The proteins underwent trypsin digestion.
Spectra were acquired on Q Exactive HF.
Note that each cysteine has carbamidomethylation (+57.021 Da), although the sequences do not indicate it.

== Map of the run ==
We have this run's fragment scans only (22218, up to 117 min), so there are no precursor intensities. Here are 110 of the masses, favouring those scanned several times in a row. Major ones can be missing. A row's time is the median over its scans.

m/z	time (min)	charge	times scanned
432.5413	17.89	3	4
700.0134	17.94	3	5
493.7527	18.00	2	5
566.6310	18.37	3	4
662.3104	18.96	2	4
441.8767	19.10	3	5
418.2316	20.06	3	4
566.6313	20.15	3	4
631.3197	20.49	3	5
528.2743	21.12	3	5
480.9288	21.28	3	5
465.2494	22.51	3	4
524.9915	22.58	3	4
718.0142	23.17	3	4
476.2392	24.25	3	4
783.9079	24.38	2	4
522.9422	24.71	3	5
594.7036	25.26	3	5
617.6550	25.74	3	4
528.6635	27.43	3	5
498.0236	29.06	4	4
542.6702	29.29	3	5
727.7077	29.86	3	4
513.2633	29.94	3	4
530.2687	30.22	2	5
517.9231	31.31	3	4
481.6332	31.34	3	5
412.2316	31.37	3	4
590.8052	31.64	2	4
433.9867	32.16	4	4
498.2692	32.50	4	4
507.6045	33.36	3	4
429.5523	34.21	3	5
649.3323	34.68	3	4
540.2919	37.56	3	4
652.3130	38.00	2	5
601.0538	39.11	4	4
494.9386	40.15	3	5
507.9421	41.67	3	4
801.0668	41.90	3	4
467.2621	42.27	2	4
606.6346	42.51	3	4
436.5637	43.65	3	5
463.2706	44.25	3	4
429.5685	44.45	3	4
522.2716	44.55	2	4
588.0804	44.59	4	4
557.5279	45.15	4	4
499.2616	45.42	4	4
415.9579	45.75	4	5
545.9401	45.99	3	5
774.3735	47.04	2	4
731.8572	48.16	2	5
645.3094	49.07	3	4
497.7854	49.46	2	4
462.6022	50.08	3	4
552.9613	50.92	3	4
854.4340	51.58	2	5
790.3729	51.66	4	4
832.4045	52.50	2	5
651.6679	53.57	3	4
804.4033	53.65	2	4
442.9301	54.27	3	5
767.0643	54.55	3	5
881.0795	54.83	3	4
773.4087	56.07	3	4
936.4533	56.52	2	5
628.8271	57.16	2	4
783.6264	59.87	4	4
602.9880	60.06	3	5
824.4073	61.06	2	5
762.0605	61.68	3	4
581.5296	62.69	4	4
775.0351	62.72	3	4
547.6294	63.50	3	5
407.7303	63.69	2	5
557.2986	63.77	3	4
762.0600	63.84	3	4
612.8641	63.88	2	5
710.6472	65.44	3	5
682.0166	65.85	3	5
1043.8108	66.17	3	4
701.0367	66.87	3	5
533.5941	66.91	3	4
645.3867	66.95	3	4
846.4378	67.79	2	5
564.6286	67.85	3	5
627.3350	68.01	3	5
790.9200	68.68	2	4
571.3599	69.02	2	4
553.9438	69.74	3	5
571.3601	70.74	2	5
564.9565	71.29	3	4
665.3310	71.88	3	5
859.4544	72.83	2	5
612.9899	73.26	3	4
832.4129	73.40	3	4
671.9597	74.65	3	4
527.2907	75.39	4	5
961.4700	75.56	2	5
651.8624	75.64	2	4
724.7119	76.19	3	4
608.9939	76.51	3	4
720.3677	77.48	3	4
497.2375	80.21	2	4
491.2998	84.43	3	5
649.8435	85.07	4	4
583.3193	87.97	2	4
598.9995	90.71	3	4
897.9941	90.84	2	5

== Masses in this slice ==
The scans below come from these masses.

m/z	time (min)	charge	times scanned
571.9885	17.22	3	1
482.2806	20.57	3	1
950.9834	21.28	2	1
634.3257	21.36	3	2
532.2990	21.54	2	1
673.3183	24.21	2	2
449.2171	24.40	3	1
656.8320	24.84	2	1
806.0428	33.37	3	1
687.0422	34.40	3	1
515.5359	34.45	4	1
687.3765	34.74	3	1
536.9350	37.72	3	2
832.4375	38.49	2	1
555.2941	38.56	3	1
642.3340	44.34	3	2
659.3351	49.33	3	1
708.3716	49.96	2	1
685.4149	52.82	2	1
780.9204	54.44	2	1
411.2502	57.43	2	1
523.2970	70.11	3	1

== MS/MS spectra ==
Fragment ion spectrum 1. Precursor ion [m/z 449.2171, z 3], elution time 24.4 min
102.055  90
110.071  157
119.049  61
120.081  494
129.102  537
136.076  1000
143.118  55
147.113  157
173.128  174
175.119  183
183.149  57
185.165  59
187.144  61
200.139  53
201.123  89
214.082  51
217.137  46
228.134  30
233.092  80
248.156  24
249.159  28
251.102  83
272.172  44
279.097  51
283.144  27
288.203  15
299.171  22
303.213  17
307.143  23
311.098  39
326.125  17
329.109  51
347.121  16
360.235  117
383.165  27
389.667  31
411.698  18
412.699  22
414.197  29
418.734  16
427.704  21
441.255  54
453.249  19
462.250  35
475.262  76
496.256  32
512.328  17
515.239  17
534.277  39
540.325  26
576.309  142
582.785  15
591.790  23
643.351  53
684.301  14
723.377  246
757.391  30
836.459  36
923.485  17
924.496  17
Plausible peptides:
* YDGSSIFTDGKR | almost certain
Fragment matches:
| m/z | ion |
|---|---|
| 175.12 | y_1 |
| 303.21 | y_2 |
| 360.24 | y_3 |
| 475.26 | y_4 |
| 576.31 | y_5 |
| 723.38 | y_6 |
| 836.46 | y_7 |
| 418.73 | y_7^2 |
| 923.49 | y_8 |
| 462.25 | y_8^2 |
| 534.28 | y_10^2 |
| 591.79 | y_11^2 |
| 279.10 | b_2 |
| 453.25 | y_8-H2O^2 |
| 582.79 | y_11-H2O^2 |
| 251.10 | a_2 |
| 173.13 | int(SI-CO) |
| 201.12 | int(SI) |
| 347.12 | int(DGSS) |
| 120.08 | immonium F |
| 136.08 | immonium Y |
| 924.50 | y_8 M+1 |

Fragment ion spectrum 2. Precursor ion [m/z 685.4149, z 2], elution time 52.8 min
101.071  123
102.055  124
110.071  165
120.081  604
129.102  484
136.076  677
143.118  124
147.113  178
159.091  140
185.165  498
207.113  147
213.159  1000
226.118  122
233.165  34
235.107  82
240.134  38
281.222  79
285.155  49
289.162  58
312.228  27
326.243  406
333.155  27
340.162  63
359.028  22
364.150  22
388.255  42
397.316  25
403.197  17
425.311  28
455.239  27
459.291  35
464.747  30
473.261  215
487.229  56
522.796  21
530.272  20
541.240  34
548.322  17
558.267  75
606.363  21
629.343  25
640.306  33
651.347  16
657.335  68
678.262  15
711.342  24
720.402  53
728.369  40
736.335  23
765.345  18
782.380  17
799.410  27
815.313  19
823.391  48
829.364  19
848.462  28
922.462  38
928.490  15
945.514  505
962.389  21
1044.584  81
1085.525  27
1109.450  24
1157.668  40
Plausible peptides:
* VLIVPQNFAVAAK | almost certain
Fragment matches:
| m/z | ion |
|---|---|
| 147.11 | y_1 |
| 388.26 | y_4 |
| 459.29 | y_5 |
| 606.36 | y_6 |
| 720.40 | y_7 |
| 848.46 | y_8 |
| 945.51 | y_9 |
| 473.26 | y_9^2 |
| 1044.58 | y_10 |
| 522.80 | y_10^2 |
| 1157.67 | y_11 |
| 213.16 | b_2 |
| 326.24 | b_3 |
| 425.31 | b_4 |
| 129.10 | y_1-H2O |
| 928.49 | y_9-NH3 |
| 464.75 | y_9-NH3^2 |
| 185.17 | a_2 |
| 397.32 | a_4 |
| 226.12 | int(PQ) |
| 333.16 | int(NFA) |
| 340.16 | int(PQN) |
| 487.23 | int(PQNF) |
| 558.27 | int(PQNFA) |
| 657.34 | int(PQNFAV) |
| 101.07 | immonium Q |
| 120.08 | immonium F |

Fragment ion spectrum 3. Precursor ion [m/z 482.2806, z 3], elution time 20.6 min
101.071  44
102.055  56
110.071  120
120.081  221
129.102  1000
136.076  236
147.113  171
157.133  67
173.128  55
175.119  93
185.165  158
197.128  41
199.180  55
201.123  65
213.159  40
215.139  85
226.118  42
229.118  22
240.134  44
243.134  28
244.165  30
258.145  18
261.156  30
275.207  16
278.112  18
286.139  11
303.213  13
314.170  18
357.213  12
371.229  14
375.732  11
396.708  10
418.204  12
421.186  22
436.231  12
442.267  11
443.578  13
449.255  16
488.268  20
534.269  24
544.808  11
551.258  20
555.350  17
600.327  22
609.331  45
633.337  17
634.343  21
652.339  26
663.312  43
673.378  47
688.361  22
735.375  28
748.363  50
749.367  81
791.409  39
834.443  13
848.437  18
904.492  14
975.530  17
Plausible peptides:
* VKEIAIKELCNK | highly likely
Fragment matches:
| m/z | ion |
|---|---|
| 147.11 | y_1 |
| 261.16 | y_2 |
| 421.19 | y_3 |
| 534.27 | y_4 |
| 663.31 | y_5 |
| 791.41 | y_6 |
| 904.49 | y_7 |
| 975.53 | y_8 |
| 488.27 | y_8^2 |
| 544.81 | y_9^2 |
| 609.33 | y_10^2 |
| 673.38 | y_11^2 |
| 449.26 | y_11^3 |
| 357.21 | b_3 |
| 129.10 | y_1-H2O |
| 600.33 | y_10-H2O^2 |
| 102.06 | immonium E |

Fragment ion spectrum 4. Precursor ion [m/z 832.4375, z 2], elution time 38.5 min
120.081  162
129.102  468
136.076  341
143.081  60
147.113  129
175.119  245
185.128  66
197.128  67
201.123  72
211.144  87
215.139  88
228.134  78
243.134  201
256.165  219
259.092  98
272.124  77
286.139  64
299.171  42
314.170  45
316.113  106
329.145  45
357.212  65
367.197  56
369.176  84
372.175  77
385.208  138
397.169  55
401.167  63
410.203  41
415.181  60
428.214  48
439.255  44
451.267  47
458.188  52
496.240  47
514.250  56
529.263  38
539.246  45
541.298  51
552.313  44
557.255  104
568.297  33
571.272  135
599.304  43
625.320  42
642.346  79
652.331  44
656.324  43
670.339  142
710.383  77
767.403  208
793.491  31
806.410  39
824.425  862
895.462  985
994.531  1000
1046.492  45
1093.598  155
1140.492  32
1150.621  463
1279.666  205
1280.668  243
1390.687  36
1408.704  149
Plausible peptides:
* AAIEEGVVAGGGTTYIR | almost certain
Fragment matches:
| m/z | ion |
|---|---|
| 175.12 | y_1 |
| 451.27 | y_3 |
| 552.31 | y_4 |
| 710.38 | y_6 |
| 767.40 | y_7 |
| 824.43 | y_8 |
| 895.46 | y_9 |
| 994.53 | y_10 |
| 1093.60 | y_11 |
| 1150.62 | y_12 |
| 1279.67 | y_13 |
| 1408.70 | y_14 |
| 143.08 | b_2 |
| 256.17 | b_3 |
| 385.21 | b_4 |
| 514.25 | b_5 |
| 571.27 | b_6 |
| 670.34 | b_7 |
| 806.41 | y_8-H2O |
| 1390.69 | y_14-H2O |
| 367.20 | b_4-H2O |
| 496.24 | b_5-H2O |
| 652.33 | b_7-H2O |
| 357.21 | a_4 |
| 642.35 | a_7 |
| 185.13 | int(AI) |
| 215.14 | int(IE-CO) |
| 228.13 | int(VAG) |
| 243.13 | int(IE) |
| 259.09 | int(EE) |
| 286.14 | int(EGV) |
| 314.17 | int(AIE) |
| 316.11 | int(EEG) |
| 372.18 | int(IEE) |
| 415.18 | int(EEGV) |
| 136.08 | immonium Y |
| 1280.67 | y_13 M+1 |

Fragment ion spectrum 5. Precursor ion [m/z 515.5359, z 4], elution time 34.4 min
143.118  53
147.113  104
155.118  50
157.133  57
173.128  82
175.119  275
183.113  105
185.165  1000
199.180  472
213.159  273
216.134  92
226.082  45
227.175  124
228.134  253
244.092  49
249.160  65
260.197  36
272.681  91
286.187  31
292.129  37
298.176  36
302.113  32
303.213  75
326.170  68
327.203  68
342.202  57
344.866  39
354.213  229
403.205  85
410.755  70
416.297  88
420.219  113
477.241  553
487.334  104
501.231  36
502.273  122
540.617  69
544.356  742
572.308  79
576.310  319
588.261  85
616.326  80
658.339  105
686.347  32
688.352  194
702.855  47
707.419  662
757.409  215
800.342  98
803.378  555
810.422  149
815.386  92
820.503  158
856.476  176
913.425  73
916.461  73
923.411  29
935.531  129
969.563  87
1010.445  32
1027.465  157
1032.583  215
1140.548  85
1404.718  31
Plausible peptides:
* VINLSKENEPDIYGAIKR | almost certain
Fragment matches:
| m/z | ion |
|---|---|
| 175.12 | y_1 |
| 303.21 | y_2 |
| 416.30 | y_3 |
| 487.33 | y_4 |
| 544.36 | y_5 |
| 272.68 | y_5^2 |
| 707.42 | y_6 |
| 354.21 | y_6^2 |
| 820.50 | y_7 |
| 410.76 | y_7^2 |
| 935.53 | y_8 |
| 1032.58 | y_9 |
| 344.87 | y_9^3 |
| 1404.72 | y_12 |
| 702.86 | y_12^2 |
| 810.42 | y_14^2 |
| 540.62 | y_14^3 |
| 616.33 | y_16^3 |
| 213.16 | b_2 |
| 327.20 | b_3 |
| 286.19 | y_2-NH3 |
| 572.31 | y_10-H2O^2 |
| 185.17 | a_2 |
| 216.13 | int(SK) |
| 226.08 | int(EN-H2O) |
| 228.13 | int(IN) |
| 244.09 | int(EN) |
| 292.13 | int(YGA) |
| 326.17 | int(PDI) |
| 501.23 | int(KENE) |

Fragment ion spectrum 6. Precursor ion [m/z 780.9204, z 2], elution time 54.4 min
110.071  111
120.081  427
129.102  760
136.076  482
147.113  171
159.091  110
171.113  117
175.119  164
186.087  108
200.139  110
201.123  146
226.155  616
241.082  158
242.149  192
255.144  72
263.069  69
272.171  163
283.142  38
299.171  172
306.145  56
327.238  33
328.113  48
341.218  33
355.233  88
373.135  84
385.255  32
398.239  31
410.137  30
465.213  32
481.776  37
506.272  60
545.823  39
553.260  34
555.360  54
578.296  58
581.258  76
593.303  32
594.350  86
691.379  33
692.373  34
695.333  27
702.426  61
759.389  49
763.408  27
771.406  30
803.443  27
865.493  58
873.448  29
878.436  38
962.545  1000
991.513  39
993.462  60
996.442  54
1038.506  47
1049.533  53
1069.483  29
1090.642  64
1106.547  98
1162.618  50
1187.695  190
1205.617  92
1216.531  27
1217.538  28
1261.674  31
Plausible peptides:
* AVAIVLDDAVYSAPR isolated at M+1 | highly likely
Fragment matches:
| m/z | ion |
|---|---|
| 175.12 | y_1 |
| 272.17 | y_2 |
| 593.30 | y_5 |
| 692.37 | y_6 |
| 763.41 | y_7 |
| 878.44 | y_8 |
| 993.46 | y_9 |
| 1106.55 | y_10 |
| 1205.62 | y_11 |
| 171.11 | b_2 |
| 242.15 | b_3 |
| 355.23 | b_4 |
| 255.14 | y_2-NH3 |
| 327.24 | a_4 |
| 136.08 | immonium Y |

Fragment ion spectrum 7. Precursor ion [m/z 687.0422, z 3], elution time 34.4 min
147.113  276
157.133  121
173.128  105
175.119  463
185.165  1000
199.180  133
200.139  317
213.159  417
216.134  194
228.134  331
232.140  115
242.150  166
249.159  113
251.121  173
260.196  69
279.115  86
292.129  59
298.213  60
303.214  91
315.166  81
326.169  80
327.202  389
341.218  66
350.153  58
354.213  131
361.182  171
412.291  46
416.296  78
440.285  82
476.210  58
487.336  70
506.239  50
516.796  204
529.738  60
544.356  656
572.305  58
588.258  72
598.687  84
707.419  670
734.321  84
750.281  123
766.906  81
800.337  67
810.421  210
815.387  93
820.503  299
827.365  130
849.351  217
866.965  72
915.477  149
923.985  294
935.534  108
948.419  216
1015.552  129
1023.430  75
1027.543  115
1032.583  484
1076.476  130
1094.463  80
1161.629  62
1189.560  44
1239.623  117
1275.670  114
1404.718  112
The same neutral mass as scan 5, in a different charge state and at about the same time. The peaks in common include scan 5's y_5, y_6, y_6^2, y_7, y_8, y_9, y_12 and y_14^2.
Plausible peptides:
* VINLSKENEPDIYGAIKR | almost certain
Fragment matches:
| m/z | ion |
|---|---|
| 175.12 | y_1 |
| 303.21 | y_2 |
| 416.30 | y_3 |
| 487.34 | y_4 |
| 544.36 | y_5 |
| 707.42 | y_6 |
| 354.21 | y_6^2 |
| 820.50 | y_7 |
| 935.53 | y_8 |
| 1032.58 | y_9 |
| 516.80 | y_9^2 |
| 1161.63 | y_10 |
| 1275.67 | y_11 |
| 1404.72 | y_12 |
| 766.91 | y_13^2 |
| 810.42 | y_14^2 |
| 866.97 | y_15^2 |
| 923.99 | y_16^2 |
| 213.16 | b_2 |
| 327.20 | b_3 |
| 440.29 | b_4 |
| 1027.54 | b_9 |
| 1239.62 | b_11 |
| 200.14 | y_3-NH3^2 |
| 1015.55 | y_9-NH3 |
| 915.48 | y_16-NH3^2 |
| 185.17 | a_2 |
| 412.29 | a_4 |
| 216.13 | int(SK) |
| 228.13 | int(IN) |
| 242.15 | int(GAI) |
| 292.13 | int(YGA) |
| 315.17 | int(NLS) |
| 326.17 | int(PDI) |
| 341.22 | int(INL) |

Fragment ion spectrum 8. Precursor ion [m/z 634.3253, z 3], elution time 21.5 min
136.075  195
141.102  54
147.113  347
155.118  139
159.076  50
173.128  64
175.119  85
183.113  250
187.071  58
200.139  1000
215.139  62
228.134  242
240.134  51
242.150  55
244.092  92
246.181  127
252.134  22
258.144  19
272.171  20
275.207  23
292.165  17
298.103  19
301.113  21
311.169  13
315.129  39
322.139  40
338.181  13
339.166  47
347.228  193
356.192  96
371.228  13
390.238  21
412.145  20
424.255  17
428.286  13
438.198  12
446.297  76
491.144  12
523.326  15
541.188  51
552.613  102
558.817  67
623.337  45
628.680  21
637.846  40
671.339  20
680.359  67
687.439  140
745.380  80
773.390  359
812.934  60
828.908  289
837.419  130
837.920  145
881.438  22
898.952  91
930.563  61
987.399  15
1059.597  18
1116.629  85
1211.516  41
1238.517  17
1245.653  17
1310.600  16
Plausible peptides:
* NLQGENEGEDKGAIVTVK | almost certain
Fragment matches:
| m/z | ion |
|---|---|
| 147.11 | y_1 |
| 246.18 | y_2 |
| 347.23 | y_3 |
| 446.30 | y_4 |
| 687.44 | y_7 |
| 930.56 | y_9 |
| 1059.60 | y_10 |
| 1116.63 | y_11 |
| 558.82 | y_11^2 |
| 623.34 | y_12^2 |
| 680.36 | y_13^2 |
| 773.39 | y_15^2 |
| 837.42 | y_16^2 |
| 228.13 | b_2 |
| 356.19 | b_3 |
| 428.29 | y_4-H2O |
| 215.14 | y_4-NH3^2 |
| 828.91 | y_16-NH3^2 |
| 338.18 | b_3-H2O |
| 339.17 | b_3-NH3 |
| 200.14 | a_2 |
| 159.08 | int(GE-CO) |
| 187.07 | int(GE) |
| 242.15 | int(LQ) |
| 244.09 | int(EN) |
| 301.11 | int(GEN) |
| 315.13 | int(QGE) |
| 837.92 | y_16^2 M+1 |

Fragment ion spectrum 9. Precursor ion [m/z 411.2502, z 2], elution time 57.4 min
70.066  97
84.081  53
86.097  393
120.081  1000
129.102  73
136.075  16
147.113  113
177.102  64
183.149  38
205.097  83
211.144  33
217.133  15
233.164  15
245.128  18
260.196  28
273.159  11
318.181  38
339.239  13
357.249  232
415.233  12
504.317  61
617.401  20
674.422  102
Plausible peptides:
* FGLFPLK | almost certain
Fragment matches:
| m/z | ion |
|---|---|
| 147.11 | y_1 |
| 260.20 | y_2 |
| 357.25 | y_3 |
| 504.32 | y_4 |
| 617.40 | y_5 |
| 674.42 | y_6 |
| 205.10 | b_2 |
| 318.18 | b_3 |
| 129.10 | y_1-H2O |
| 339.24 | y_3-H2O |
| 177.10 | a_2 |
| 183.15 | int(PL-CO) |
| 211.14 | int(PL) |
| 217.13 | int(FP-CO) |
| 245.13 | int(FP) |
| 415.23 | int(GLFP) |
| 70.07 | immonium P |
| 84.08 | immonium K-NH3 |
| 86.10 | immonium L/I |
| 120.08 | immonium F |

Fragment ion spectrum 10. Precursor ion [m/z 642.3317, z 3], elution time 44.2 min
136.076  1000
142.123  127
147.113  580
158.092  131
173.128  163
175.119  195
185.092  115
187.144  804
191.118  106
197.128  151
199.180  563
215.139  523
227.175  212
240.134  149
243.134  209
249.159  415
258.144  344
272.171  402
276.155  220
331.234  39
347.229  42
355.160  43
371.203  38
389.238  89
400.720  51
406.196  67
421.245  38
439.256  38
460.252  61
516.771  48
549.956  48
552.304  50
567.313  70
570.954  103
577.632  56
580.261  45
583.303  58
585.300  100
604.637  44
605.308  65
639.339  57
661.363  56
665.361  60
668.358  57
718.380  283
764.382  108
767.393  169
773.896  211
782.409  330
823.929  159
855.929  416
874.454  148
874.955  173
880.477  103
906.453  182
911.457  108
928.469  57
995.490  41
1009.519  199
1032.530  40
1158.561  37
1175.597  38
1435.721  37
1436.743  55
Plausible peptides:
* ITM(+15.99)QNLNDRLASYLEK | more likely than not
* LTM(+15.99)QNLNDRLASYLEK | less likely
Fragment matches (first sequence):
| m/z | ion |
|---|---|
| 147.11 | y_1 |
| 276.16 | y_2 |
| 389.24 | y_3 |
| 552.30 | y_4 |
| 639.34 | y_5 |
| 661.36 | y_11^2 |
| 718.38 | y_12^2 |
| 782.41 | y_13^2 |
| 855.93 | y_14^2 |
| 570.95 | y_14^3 |
| 906.45 | y_15^2 |
| 604.64 | y_15^3 |
| 215.14 | b_2 |
| 258.14 | y_2-H2O |
| 773.90 | y_13-NH3^2 |
| 823.93 | y_14-CH4SO^2 |
| 874.45 | y_15-CH4SO^2 |
| 197.13 | b_2-H2O |
| 187.14 | a_2 |
| 243.13 | int(LE) |
| 406.20 | int(YLE) |
| 136.08 | immonium Y |
| 874.96 | y_15-CH4SO^2 M+1 |

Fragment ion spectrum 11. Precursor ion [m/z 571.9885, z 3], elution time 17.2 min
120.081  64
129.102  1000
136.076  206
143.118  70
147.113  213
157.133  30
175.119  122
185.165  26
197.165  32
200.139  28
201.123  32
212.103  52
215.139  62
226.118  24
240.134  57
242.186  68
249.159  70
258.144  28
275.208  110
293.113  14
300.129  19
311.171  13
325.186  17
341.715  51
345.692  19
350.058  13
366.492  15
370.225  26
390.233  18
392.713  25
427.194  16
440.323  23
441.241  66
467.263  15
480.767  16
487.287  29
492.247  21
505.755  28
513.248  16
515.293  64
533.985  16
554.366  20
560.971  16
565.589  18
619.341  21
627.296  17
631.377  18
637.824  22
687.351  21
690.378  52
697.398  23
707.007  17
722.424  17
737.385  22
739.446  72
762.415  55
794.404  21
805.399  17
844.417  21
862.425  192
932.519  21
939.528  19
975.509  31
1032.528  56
Plausible peptides:
* KIVVNQGLGDATQDKK | almost certain
Fragment matches:
| m/z | ion |
|---|---|
| 147.11 | y_1 |
| 275.21 | y_2 |
| 390.23 | y_3 |
| 619.34 | y_5 |
| 690.38 | y_6 |
| 345.69 | y_6^2 |
| 805.40 | y_7 |
| 862.43 | y_8 |
| 975.51 | y_9 |
| 1032.53 | y_10 |
| 637.82 | y_12^2 |
| 687.35 | y_13^2 |
| 242.19 | b_2 |
| 440.32 | b_4 |
| 554.37 | b_5 |
| 341.72 | b_6^2 |
| 739.45 | b_7 |
| 370.23 | b_7^2 |
| 129.10 | y_1-H2O |
| 844.42 | y_8-H2O |
| 722.42 | b_7-NH3 |
| 300.13 | int(NQG) |

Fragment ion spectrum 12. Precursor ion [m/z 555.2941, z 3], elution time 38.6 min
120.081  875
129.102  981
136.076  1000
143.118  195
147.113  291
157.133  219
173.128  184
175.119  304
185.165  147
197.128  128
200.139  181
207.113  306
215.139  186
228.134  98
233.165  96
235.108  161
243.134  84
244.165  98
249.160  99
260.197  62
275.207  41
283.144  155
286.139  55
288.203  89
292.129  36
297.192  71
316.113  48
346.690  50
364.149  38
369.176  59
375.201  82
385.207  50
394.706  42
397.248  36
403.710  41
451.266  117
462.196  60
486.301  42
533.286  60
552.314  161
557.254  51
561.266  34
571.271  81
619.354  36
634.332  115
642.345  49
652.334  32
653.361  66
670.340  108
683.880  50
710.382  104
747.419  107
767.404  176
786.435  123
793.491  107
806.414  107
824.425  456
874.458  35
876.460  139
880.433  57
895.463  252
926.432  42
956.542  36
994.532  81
The same neutral mass as scan 4, in a different charge state and at about the same time. The peaks in common include scan 4's y_1, y_3, y_4, y_6, y_7, y_8, y_9 and y_10.
Plausible peptides:
* AAIEEGVVAGGGTTYIR | almost certain
Fragment matches:
| m/z | ion |
|---|---|
| 175.12 | y_1 |
| 288.20 | y_2 |
| 451.27 | y_3 |
| 552.31 | y_4 |
| 653.36 | y_5 |
| 710.38 | y_6 |
| 767.40 | y_7 |
| 824.43 | y_8 |
| 895.46 | y_9 |
| 994.53 | y_10 |
| 385.21 | b_4 |
| 571.27 | b_6 |
| 670.34 | b_7 |
| 346.69 | y_6-H2O^2 |
| 375.20 | y_7-H2O^2 |
| 806.41 | y_8-H2O |
| 403.71 | y_8-H2O^2 |
| 652.33 | b_7-H2O |
| 642.35 | a_7 |
| 228.13 | int(VAG) |
| 286.14 | int(EGV) |
| 316.11 | int(EEG) |
| 136.08 | immonium Y |

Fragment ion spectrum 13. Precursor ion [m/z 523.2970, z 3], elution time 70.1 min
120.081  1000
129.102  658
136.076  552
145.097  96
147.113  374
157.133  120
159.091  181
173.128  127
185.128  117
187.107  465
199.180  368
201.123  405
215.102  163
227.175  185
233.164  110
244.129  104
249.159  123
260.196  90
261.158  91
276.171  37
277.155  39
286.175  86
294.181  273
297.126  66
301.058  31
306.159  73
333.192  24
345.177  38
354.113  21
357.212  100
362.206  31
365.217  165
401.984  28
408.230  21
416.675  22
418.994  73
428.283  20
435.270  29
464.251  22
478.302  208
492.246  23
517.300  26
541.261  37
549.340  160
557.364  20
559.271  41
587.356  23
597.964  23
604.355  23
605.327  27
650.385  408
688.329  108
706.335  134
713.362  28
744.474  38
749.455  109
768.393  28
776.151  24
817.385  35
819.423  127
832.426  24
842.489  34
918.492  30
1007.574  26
Plausible peptides:
* DVDKTFLVTALAFK | almost certain
Fragment matches:
| m/z | ion |
|---|---|
| 147.11 | y_1 |
| 294.18 | y_2 |
| 365.22 | y_3 |
| 478.30 | y_4 |
| 549.34 | y_5 |
| 650.39 | y_6 |
| 749.46 | y_7 |
| 215.10 | b_2 |
| 559.27 | b_5 |
| 706.34 | b_6 |
| 819.42 | b_7 |
| 918.49 | b_8 |
| 129.10 | y_1-H2O |
| 276.17 | y_2-H2O |
| 277.16 | y_2-NH3 |
| 541.26 | b_5-H2O |
| 688.33 | b_6-H2O |
| 187.11 | a_2 |
| 157.13 | int(AL-CO) |
| 173.13 | int(VT-CO) |
| 185.13 | int(AL) |
| 201.12 | int(VT) |
| 233.16 | int(FL-CO) |
| 244.13 | int(DK) |
| 261.16 | int(FL) |
| 286.18 | int(TAL) |
| 345.18 | int(DKT) |
| 357.21 | int(TALA) |
| 362.21 | int(TFL) |
| 492.25 | int(DKTF) |
| 120.08 | immonium F |

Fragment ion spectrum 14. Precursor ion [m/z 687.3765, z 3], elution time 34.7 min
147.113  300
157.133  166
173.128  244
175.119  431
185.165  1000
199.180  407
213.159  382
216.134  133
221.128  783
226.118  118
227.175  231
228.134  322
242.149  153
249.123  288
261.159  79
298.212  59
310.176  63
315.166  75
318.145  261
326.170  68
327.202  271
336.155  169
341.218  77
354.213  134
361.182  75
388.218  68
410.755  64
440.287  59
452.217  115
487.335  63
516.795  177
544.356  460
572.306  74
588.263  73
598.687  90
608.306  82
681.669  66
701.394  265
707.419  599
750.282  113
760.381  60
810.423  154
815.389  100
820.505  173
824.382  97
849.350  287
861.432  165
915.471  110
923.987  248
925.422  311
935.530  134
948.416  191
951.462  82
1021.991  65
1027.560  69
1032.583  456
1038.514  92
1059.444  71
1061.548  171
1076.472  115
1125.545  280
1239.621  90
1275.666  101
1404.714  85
Plausible peptides:
* VINLSKENEPDIYGAIKR isolated at M+1 | almost certain
Fragment matches:
| m/z | ion |
|---|---|
| 175.12 | y_1 |
| 487.34 | y_4 |
| 544.36 | y_5 |
| 707.42 | y_6 |
| 354.21 | y_6^2 |
| 820.51 | y_7 |
| 410.76 | y_7^2 |
| 935.53 | y_8 |
| 1032.58 | y_9 |
| 516.80 | y_9^2 |
| 1275.67 | y_11 |
| 1404.71 | y_12 |
| 810.42 | y_14^2 |
| 923.99 | y_16^2 |
| 213.16 | b_2 |
| 327.20 | b_3 |
| 440.29 | b_4 |
| 1239.62 | b_11 |
| 572.31 | y_10-H2O^2 |
| 915.47 | y_16-NH3^2 |
| 310.18 | b_3-NH3 |
| 185.17 | a_2 |
| 216.13 | int(SK) |
| 228.13 | int(IN) |
| 242.15 | int(GAI) |
| 315.17 | int(NLS) |
| 326.17 | int(PDI) |
| 341.22 | int(INL) |

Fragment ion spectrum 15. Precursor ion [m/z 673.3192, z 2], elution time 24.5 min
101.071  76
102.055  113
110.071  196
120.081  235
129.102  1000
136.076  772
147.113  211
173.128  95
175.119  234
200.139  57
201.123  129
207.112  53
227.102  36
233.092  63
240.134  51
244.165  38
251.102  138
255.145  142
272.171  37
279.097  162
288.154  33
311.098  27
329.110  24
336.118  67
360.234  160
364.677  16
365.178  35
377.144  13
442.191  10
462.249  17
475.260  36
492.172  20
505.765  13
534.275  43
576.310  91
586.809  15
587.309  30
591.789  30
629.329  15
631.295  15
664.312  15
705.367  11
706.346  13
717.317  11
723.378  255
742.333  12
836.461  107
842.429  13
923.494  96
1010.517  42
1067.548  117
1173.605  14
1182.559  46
The same neutral mass as scan 1, at another charge and at about the same time. The peaks in common include that scan's y_4, y_5, y_6, y_7, y_8, y_8^2, y_10^2 and y_11^2.
Plausible peptides:
* YDGSSIFTDGKR | highly likely
Fragment matches:
| m/z | ion |
|---|---|
| 175.12 | y_1 |
| 360.23 | y_3 |
| 475.26 | y_4 |
| 576.31 | y_5 |
| 723.38 | y_6 |
| 836.46 | y_7 |
| 923.49 | y_8 |
| 462.25 | y_8^2 |
| 1010.52 | y_9 |
| 505.77 | y_9^2 |
| 1067.55 | y_10 |
| 534.28 | y_10^2 |
| 1182.56 | y_11 |
| 591.79 | y_11^2 |
| 279.10 | b_2 |
| 336.12 | b_3 |
| 705.37 | y_6-H2O |
| 706.35 | y_6-NH3 |
| 492.17 | b_5-H2O |
| 251.10 | a_2 |
| 664.31 | precursor-H2O^2 |
| 173.13 | int(SI-CO) |
| 201.12 | int(SI) |
| 288.15 | int(SSI) |
| 120.08 | immonium F |
| 136.08 | immonium Y |

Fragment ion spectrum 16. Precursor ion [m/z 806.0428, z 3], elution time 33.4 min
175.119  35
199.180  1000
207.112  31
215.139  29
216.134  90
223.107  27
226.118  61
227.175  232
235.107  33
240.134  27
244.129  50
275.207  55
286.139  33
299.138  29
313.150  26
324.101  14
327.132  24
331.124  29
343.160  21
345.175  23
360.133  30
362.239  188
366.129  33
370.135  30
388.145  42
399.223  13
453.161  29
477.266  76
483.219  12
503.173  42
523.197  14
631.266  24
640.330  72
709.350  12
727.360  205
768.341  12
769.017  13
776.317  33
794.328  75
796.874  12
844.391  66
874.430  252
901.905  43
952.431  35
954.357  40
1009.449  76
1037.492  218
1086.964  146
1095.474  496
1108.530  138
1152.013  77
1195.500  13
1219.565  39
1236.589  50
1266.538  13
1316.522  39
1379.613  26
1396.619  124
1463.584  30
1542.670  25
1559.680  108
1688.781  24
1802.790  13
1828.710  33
Plausible peptides:
* IIGDNTDKYCQAYFSYDSKK | almost certain
Fragment matches:
| m/z | ion |
|---|---|
| 275.21 | y_2 |
| 362.24 | y_3 |
| 477.27 | y_4 |
| 640.33 | y_5 |
| 727.36 | y_6 |
| 874.43 | y_7 |
| 1037.49 | y_8 |
| 1108.53 | y_9 |
| 1236.59 | y_10 |
| 1396.62 | y_11 |
| 1559.68 | y_12 |
| 844.39 | y_13^2 |
| 1802.79 | y_14 |
| 901.91 | y_14^2 |
| 952.43 | y_15^2 |
| 1009.45 | y_16^2 |
| 1095.47 | y_18^2 |
| 1152.01 | y_19^2 |
| 768.34 | y_19^3 |
| 227.18 | b_2 |
| 399.22 | b_4 |
| 1379.61 | b_12 |
| 709.35 | y_6-H2O |
| 1219.57 | y_10-NH3 |
| 1086.96 | y_18-NH3^2 |
| 199.18 | a_2 |
| 207.11 | int(AY-CO) |
| 216.13 | int(SK) |
| 235.11 | int(AY) |
| 244.13 | int(DK) |
| 286.14 | int(IGD) |
| 324.10 | int(YC) |
| 331.12 | int(DNT) |
| 345.18 | int(TDK) |
| 360.13 | int(CQA) |
| 366.13 | int(SYD) |
| 388.15 | int(GDNT) |
| 453.16 | int(SYDS) |
| 523.20 | int(YCQA) |

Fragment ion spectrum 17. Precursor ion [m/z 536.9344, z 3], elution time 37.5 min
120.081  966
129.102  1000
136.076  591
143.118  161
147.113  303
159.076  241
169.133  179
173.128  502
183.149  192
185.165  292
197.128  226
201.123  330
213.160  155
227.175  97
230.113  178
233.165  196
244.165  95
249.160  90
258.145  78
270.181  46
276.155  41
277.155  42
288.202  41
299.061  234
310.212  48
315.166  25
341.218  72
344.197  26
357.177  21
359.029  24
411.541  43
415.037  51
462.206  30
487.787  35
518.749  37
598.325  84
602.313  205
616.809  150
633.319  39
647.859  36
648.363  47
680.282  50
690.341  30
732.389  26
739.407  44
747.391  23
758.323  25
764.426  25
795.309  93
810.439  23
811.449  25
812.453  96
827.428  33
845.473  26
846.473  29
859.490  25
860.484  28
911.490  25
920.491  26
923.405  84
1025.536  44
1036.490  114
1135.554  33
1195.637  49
Plausible peptides:
* SAAFPVIKDCMVDR | almost certain
Fragment matches:
| m/z | ion |
|---|---|
| 680.28 | y_5 |
| 795.31 | y_6 |
| 923.41 | y_7 |
| 462.21 | y_7^2 |
| 1036.49 | y_8 |
| 518.75 | y_8^2 |
| 1135.55 | y_9 |
| 616.81 | y_10^2 |
| 690.34 | y_11^2 |
| 159.08 | b_2 |
| 230.11 | b_3 |
| 911.49 | b_9-H2O |
| 310.21 | int(PVI) |
| 344.20 | int(FPV) |
| 120.08 | immonium F |

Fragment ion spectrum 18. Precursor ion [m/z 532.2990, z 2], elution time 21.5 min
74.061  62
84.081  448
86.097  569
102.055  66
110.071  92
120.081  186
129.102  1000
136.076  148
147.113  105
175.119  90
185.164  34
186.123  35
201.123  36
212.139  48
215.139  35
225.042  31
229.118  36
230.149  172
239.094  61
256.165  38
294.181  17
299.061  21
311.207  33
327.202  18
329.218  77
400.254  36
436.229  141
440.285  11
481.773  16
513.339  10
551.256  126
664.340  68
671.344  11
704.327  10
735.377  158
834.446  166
Plausible peptides:
* TKVAIN(+0.98)GFGR | almost certain
Fragment matches:
| m/z | ion |
|---|---|
| 175.12 | y_1 |
| 436.23 | y_4 |
| 551.26 | y_5 |
| 664.34 | y_6 |
| 735.38 | y_7 |
| 834.45 | y_8 |
| 481.77 | y_9^2 |
| 230.15 | b_2 |
| 329.22 | b_3 |
| 400.25 | b_4 |
| 513.34 | b_5 |
| 212.14 | b_2-H2O |
| 311.21 | b_3-H2O |
| 74.06 | a_1 |
| 201.12 | int(IN(+0.98)-CO) |
| 229.12 | int(IN(+0.98)) |
| 84.08 | immonium K-NH3 |
| 86.10 | immonium L/I |
| 120.08 | immonium F |

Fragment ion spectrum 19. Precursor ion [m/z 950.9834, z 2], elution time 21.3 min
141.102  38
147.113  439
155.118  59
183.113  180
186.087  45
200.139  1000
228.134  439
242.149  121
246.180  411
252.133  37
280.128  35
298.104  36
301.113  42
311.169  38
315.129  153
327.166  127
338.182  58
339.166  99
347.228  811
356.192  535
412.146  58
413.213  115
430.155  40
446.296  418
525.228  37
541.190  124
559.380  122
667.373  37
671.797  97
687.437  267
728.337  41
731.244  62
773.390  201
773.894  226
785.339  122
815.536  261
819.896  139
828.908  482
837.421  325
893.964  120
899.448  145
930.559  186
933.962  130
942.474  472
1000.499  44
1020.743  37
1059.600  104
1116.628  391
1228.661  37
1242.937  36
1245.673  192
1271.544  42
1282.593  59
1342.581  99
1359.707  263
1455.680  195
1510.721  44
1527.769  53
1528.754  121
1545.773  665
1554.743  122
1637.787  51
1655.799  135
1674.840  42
The same neutral mass as scan 8, in a different charge state and at about the same time. Shared peaks include that scan's y_3, y_4, y_7, y_9, y_10, y_11, y_15^2 and y_16^2.
Plausible peptides:
* NLQGENEGEDKGAIVTVK | almost certain
Fragment matches:
| m/z | ion |
|---|---|
| 147.11 | y_1 |
| 246.18 | y_2 |
| 347.23 | y_3 |
| 446.30 | y_4 |
| 559.38 | y_5 |
| 687.44 | y_7 |
| 815.54 | y_8 |
| 930.56 | y_9 |
| 1059.60 | y_10 |
| 1116.63 | y_11 |
| 1245.67 | y_12 |
| 1359.71 | y_13 |
| 1545.77 | y_15 |
| 773.39 | y_15^2 |
| 837.42 | y_16^2 |
| 893.96 | y_17^2 |
| 228.13 | b_2 |
| 356.19 | b_3 |
| 413.21 | b_4 |
| 785.34 | b_7 |
| 1271.54 | b_12 |
| 1342.58 | b_13 |
| 671.80 | b_13^2 |
| 1455.68 | b_14 |
| 728.34 | b_14^2 |
| 1554.74 | b_15 |
| 1655.80 | b_16 |
| 1527.77 | y_15-H2O |
| 1528.75 | y_15-NH3 |
| 828.91 | y_16-NH3^2 |
| 338.18 | b_3-H2O |
| 339.17 | b_3-NH3 |
| 525.23 | b_5-NH3 |
| 1637.79 | b_16-H2O |
| 200.14 | a_2 |
| 942.47 | precursor-NH3^2 |
| 186.09 | int(QG) |
| 242.15 | int(LQ) |
| 301.11 | int(GEN) |
| 315.13 | int(QGE) |
| 430.16 | int(GENE) |
| 773.89 | y_15^2 M+1 |

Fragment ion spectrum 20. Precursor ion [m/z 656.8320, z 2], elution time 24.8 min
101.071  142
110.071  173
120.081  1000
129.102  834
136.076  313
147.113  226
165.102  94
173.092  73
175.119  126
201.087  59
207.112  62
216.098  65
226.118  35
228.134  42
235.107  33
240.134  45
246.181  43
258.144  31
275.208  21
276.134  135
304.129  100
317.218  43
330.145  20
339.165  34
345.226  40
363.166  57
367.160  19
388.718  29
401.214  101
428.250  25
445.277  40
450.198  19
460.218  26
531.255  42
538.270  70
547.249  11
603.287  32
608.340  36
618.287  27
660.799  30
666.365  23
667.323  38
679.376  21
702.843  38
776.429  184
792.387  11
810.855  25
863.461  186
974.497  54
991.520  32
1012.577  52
Plausible peptides:
* SSFQSPAYQAVK | almost certain
Fragment matches:
| m/z | ion |
|---|---|
| 147.11 | y_1 |
| 246.18 | y_2 |
| 317.22 | y_3 |
| 445.28 | y_4 |
| 608.34 | y_5 |
| 679.38 | y_6 |
| 776.43 | y_7 |
| 388.72 | y_7^2 |
| 863.46 | y_8 |
| 991.52 | y_9 |
| 450.20 | b_4 |
| 129.10 | y_1-H2O |
| 428.25 | y_4-NH3 |
| 974.50 | y_9-NH3 |
| 304.13 | b_3-H2O |
| 207.11 | int(SF-CO) |
| 216.10 | int(QS) |
| 235.11 | int(SF) |
| 276.13 | int(FQ) |
| 363.17 | int(SFQ) |
| 460.22 | int(FQSP) |
| 531.26 | int(PAYQA) |
| 101.07 | immonium Q |
| 120.08 | immonium F |
| 136.08 | immonium Y |

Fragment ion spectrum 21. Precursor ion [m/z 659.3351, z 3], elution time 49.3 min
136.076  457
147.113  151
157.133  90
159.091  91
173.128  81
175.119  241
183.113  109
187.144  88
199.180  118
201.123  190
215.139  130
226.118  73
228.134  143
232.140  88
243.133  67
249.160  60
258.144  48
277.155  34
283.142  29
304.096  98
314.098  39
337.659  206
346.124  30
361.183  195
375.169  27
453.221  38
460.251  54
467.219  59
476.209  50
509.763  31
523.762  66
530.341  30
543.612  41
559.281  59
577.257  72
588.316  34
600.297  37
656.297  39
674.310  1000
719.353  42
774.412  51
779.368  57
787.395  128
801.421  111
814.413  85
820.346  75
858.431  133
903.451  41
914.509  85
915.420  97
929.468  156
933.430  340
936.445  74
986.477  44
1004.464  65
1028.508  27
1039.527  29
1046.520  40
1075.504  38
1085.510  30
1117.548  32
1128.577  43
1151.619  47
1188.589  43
Plausible peptides:
* ISM(+15.99)WIRPAAGWTVEEGR isolated at M+1 | almost certain
Fragment matches:
| m/z | ion |
|---|---|
| 175.12 | y_1 |
| 232.14 | y_2 |
| 361.18 | y_3 |
| 933.43 | y_8 |
| 467.22 | y_8^2 |
| 1004.46 | y_9 |
| 1075.50 | y_10 |
| 814.41 | y_14^2 |
| 201.12 | b_2 |
| 915.42 | y_8-H2O |
| 986.48 | y_9-H2O |
| 183.11 | b_2-H2O |
| 173.13 | a_2 |
| 159.09 | immonium W |

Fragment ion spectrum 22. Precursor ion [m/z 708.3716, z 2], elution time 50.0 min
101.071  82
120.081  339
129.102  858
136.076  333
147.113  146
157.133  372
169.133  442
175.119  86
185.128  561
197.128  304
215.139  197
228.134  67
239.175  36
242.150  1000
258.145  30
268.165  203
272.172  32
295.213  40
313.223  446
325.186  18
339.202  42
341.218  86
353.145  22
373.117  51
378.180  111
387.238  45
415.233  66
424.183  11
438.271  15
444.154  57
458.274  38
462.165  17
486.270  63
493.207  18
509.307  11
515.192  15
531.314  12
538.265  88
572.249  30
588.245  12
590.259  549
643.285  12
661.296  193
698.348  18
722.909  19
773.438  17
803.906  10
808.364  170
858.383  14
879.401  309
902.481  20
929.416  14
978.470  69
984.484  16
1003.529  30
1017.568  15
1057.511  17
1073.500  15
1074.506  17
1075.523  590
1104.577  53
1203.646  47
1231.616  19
Plausible peptides:
* ALGVPVAFAPDCAK | almost certain
Fragment matches:
| m/z | ion |
|---|---|
| 147.11 | y_1 |
| 378.18 | y_3 |
| 493.21 | y_4 |
| 590.26 | y_5 |
| 661.30 | y_6 |
| 808.36 | y_7 |
| 879.40 | y_8 |
| 978.47 | y_9 |
| 1075.52 | y_10 |
| 538.27 | y_10^2 |
| 1231.62 | y_12 |
| 185.13 | b_2 |
| 242.15 | b_3 |
| 341.22 | b_4 |
| 438.27 | b_5 |
| 129.10 | y_1-H2O |
| 572.25 | y_5-H2O |
| 643.29 | y_6-H2O |
| 1057.51 | y_10-H2O |
| 157.13 | a_2 |
| 313.22 | a_4 |
| 169.13 | int(VP-CO) |
| 197.13 | int(VP) |
| 268.17 | int(PVA) |
| 373.12 | int(PDC) |
| 415.23 | int(PVAF) |
| 444.15 | int(APDC) |
| 486.27 | int(PVAFA) |
| 120.08 | immonium F |

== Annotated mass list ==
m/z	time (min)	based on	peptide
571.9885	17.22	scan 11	KIVVNQGLGDATQDKK
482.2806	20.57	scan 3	VKEIAIKELCNK
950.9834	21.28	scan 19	NLQGENEGEDKGAIVTVK
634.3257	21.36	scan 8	NLQGENEGEDKGAIVTVK
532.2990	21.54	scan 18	TKVAIN(+0.98)GFGR
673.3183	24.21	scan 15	YDGSSIFTDGKR
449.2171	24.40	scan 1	YDGSSIFTDGKR
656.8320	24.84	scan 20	SSFQSPAYQAVK
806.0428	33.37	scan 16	IIGDNTDKYCQAYFSYDSKK
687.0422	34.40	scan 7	VINLSKENEPDIYGAIKR
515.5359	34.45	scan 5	VINLSKENEPDIYGAIKR
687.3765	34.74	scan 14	VINLSKENEPDIYGAIKR isolated at M+1
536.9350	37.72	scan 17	SAAFPVIKDCMVDR
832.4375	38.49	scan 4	AAIEEGVVAGGGTTYIR
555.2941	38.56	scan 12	AAIEEGVVAGGGTTYIR
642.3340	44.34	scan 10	ITM(+15.99)QNLNDRLASYLEK (I or L uncertain)
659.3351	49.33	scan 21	ISM(+15.99)WIRPAAGWTVEEGR isolated at M+1
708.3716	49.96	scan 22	ALGVPVAFAPDCAK
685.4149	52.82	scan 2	VLIVPQNFAVAAK
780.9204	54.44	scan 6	AVAIVLDDAVYSAPR isolated at M+1
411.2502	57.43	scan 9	FGLFPLK
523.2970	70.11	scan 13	DVDKTFLVTALAFK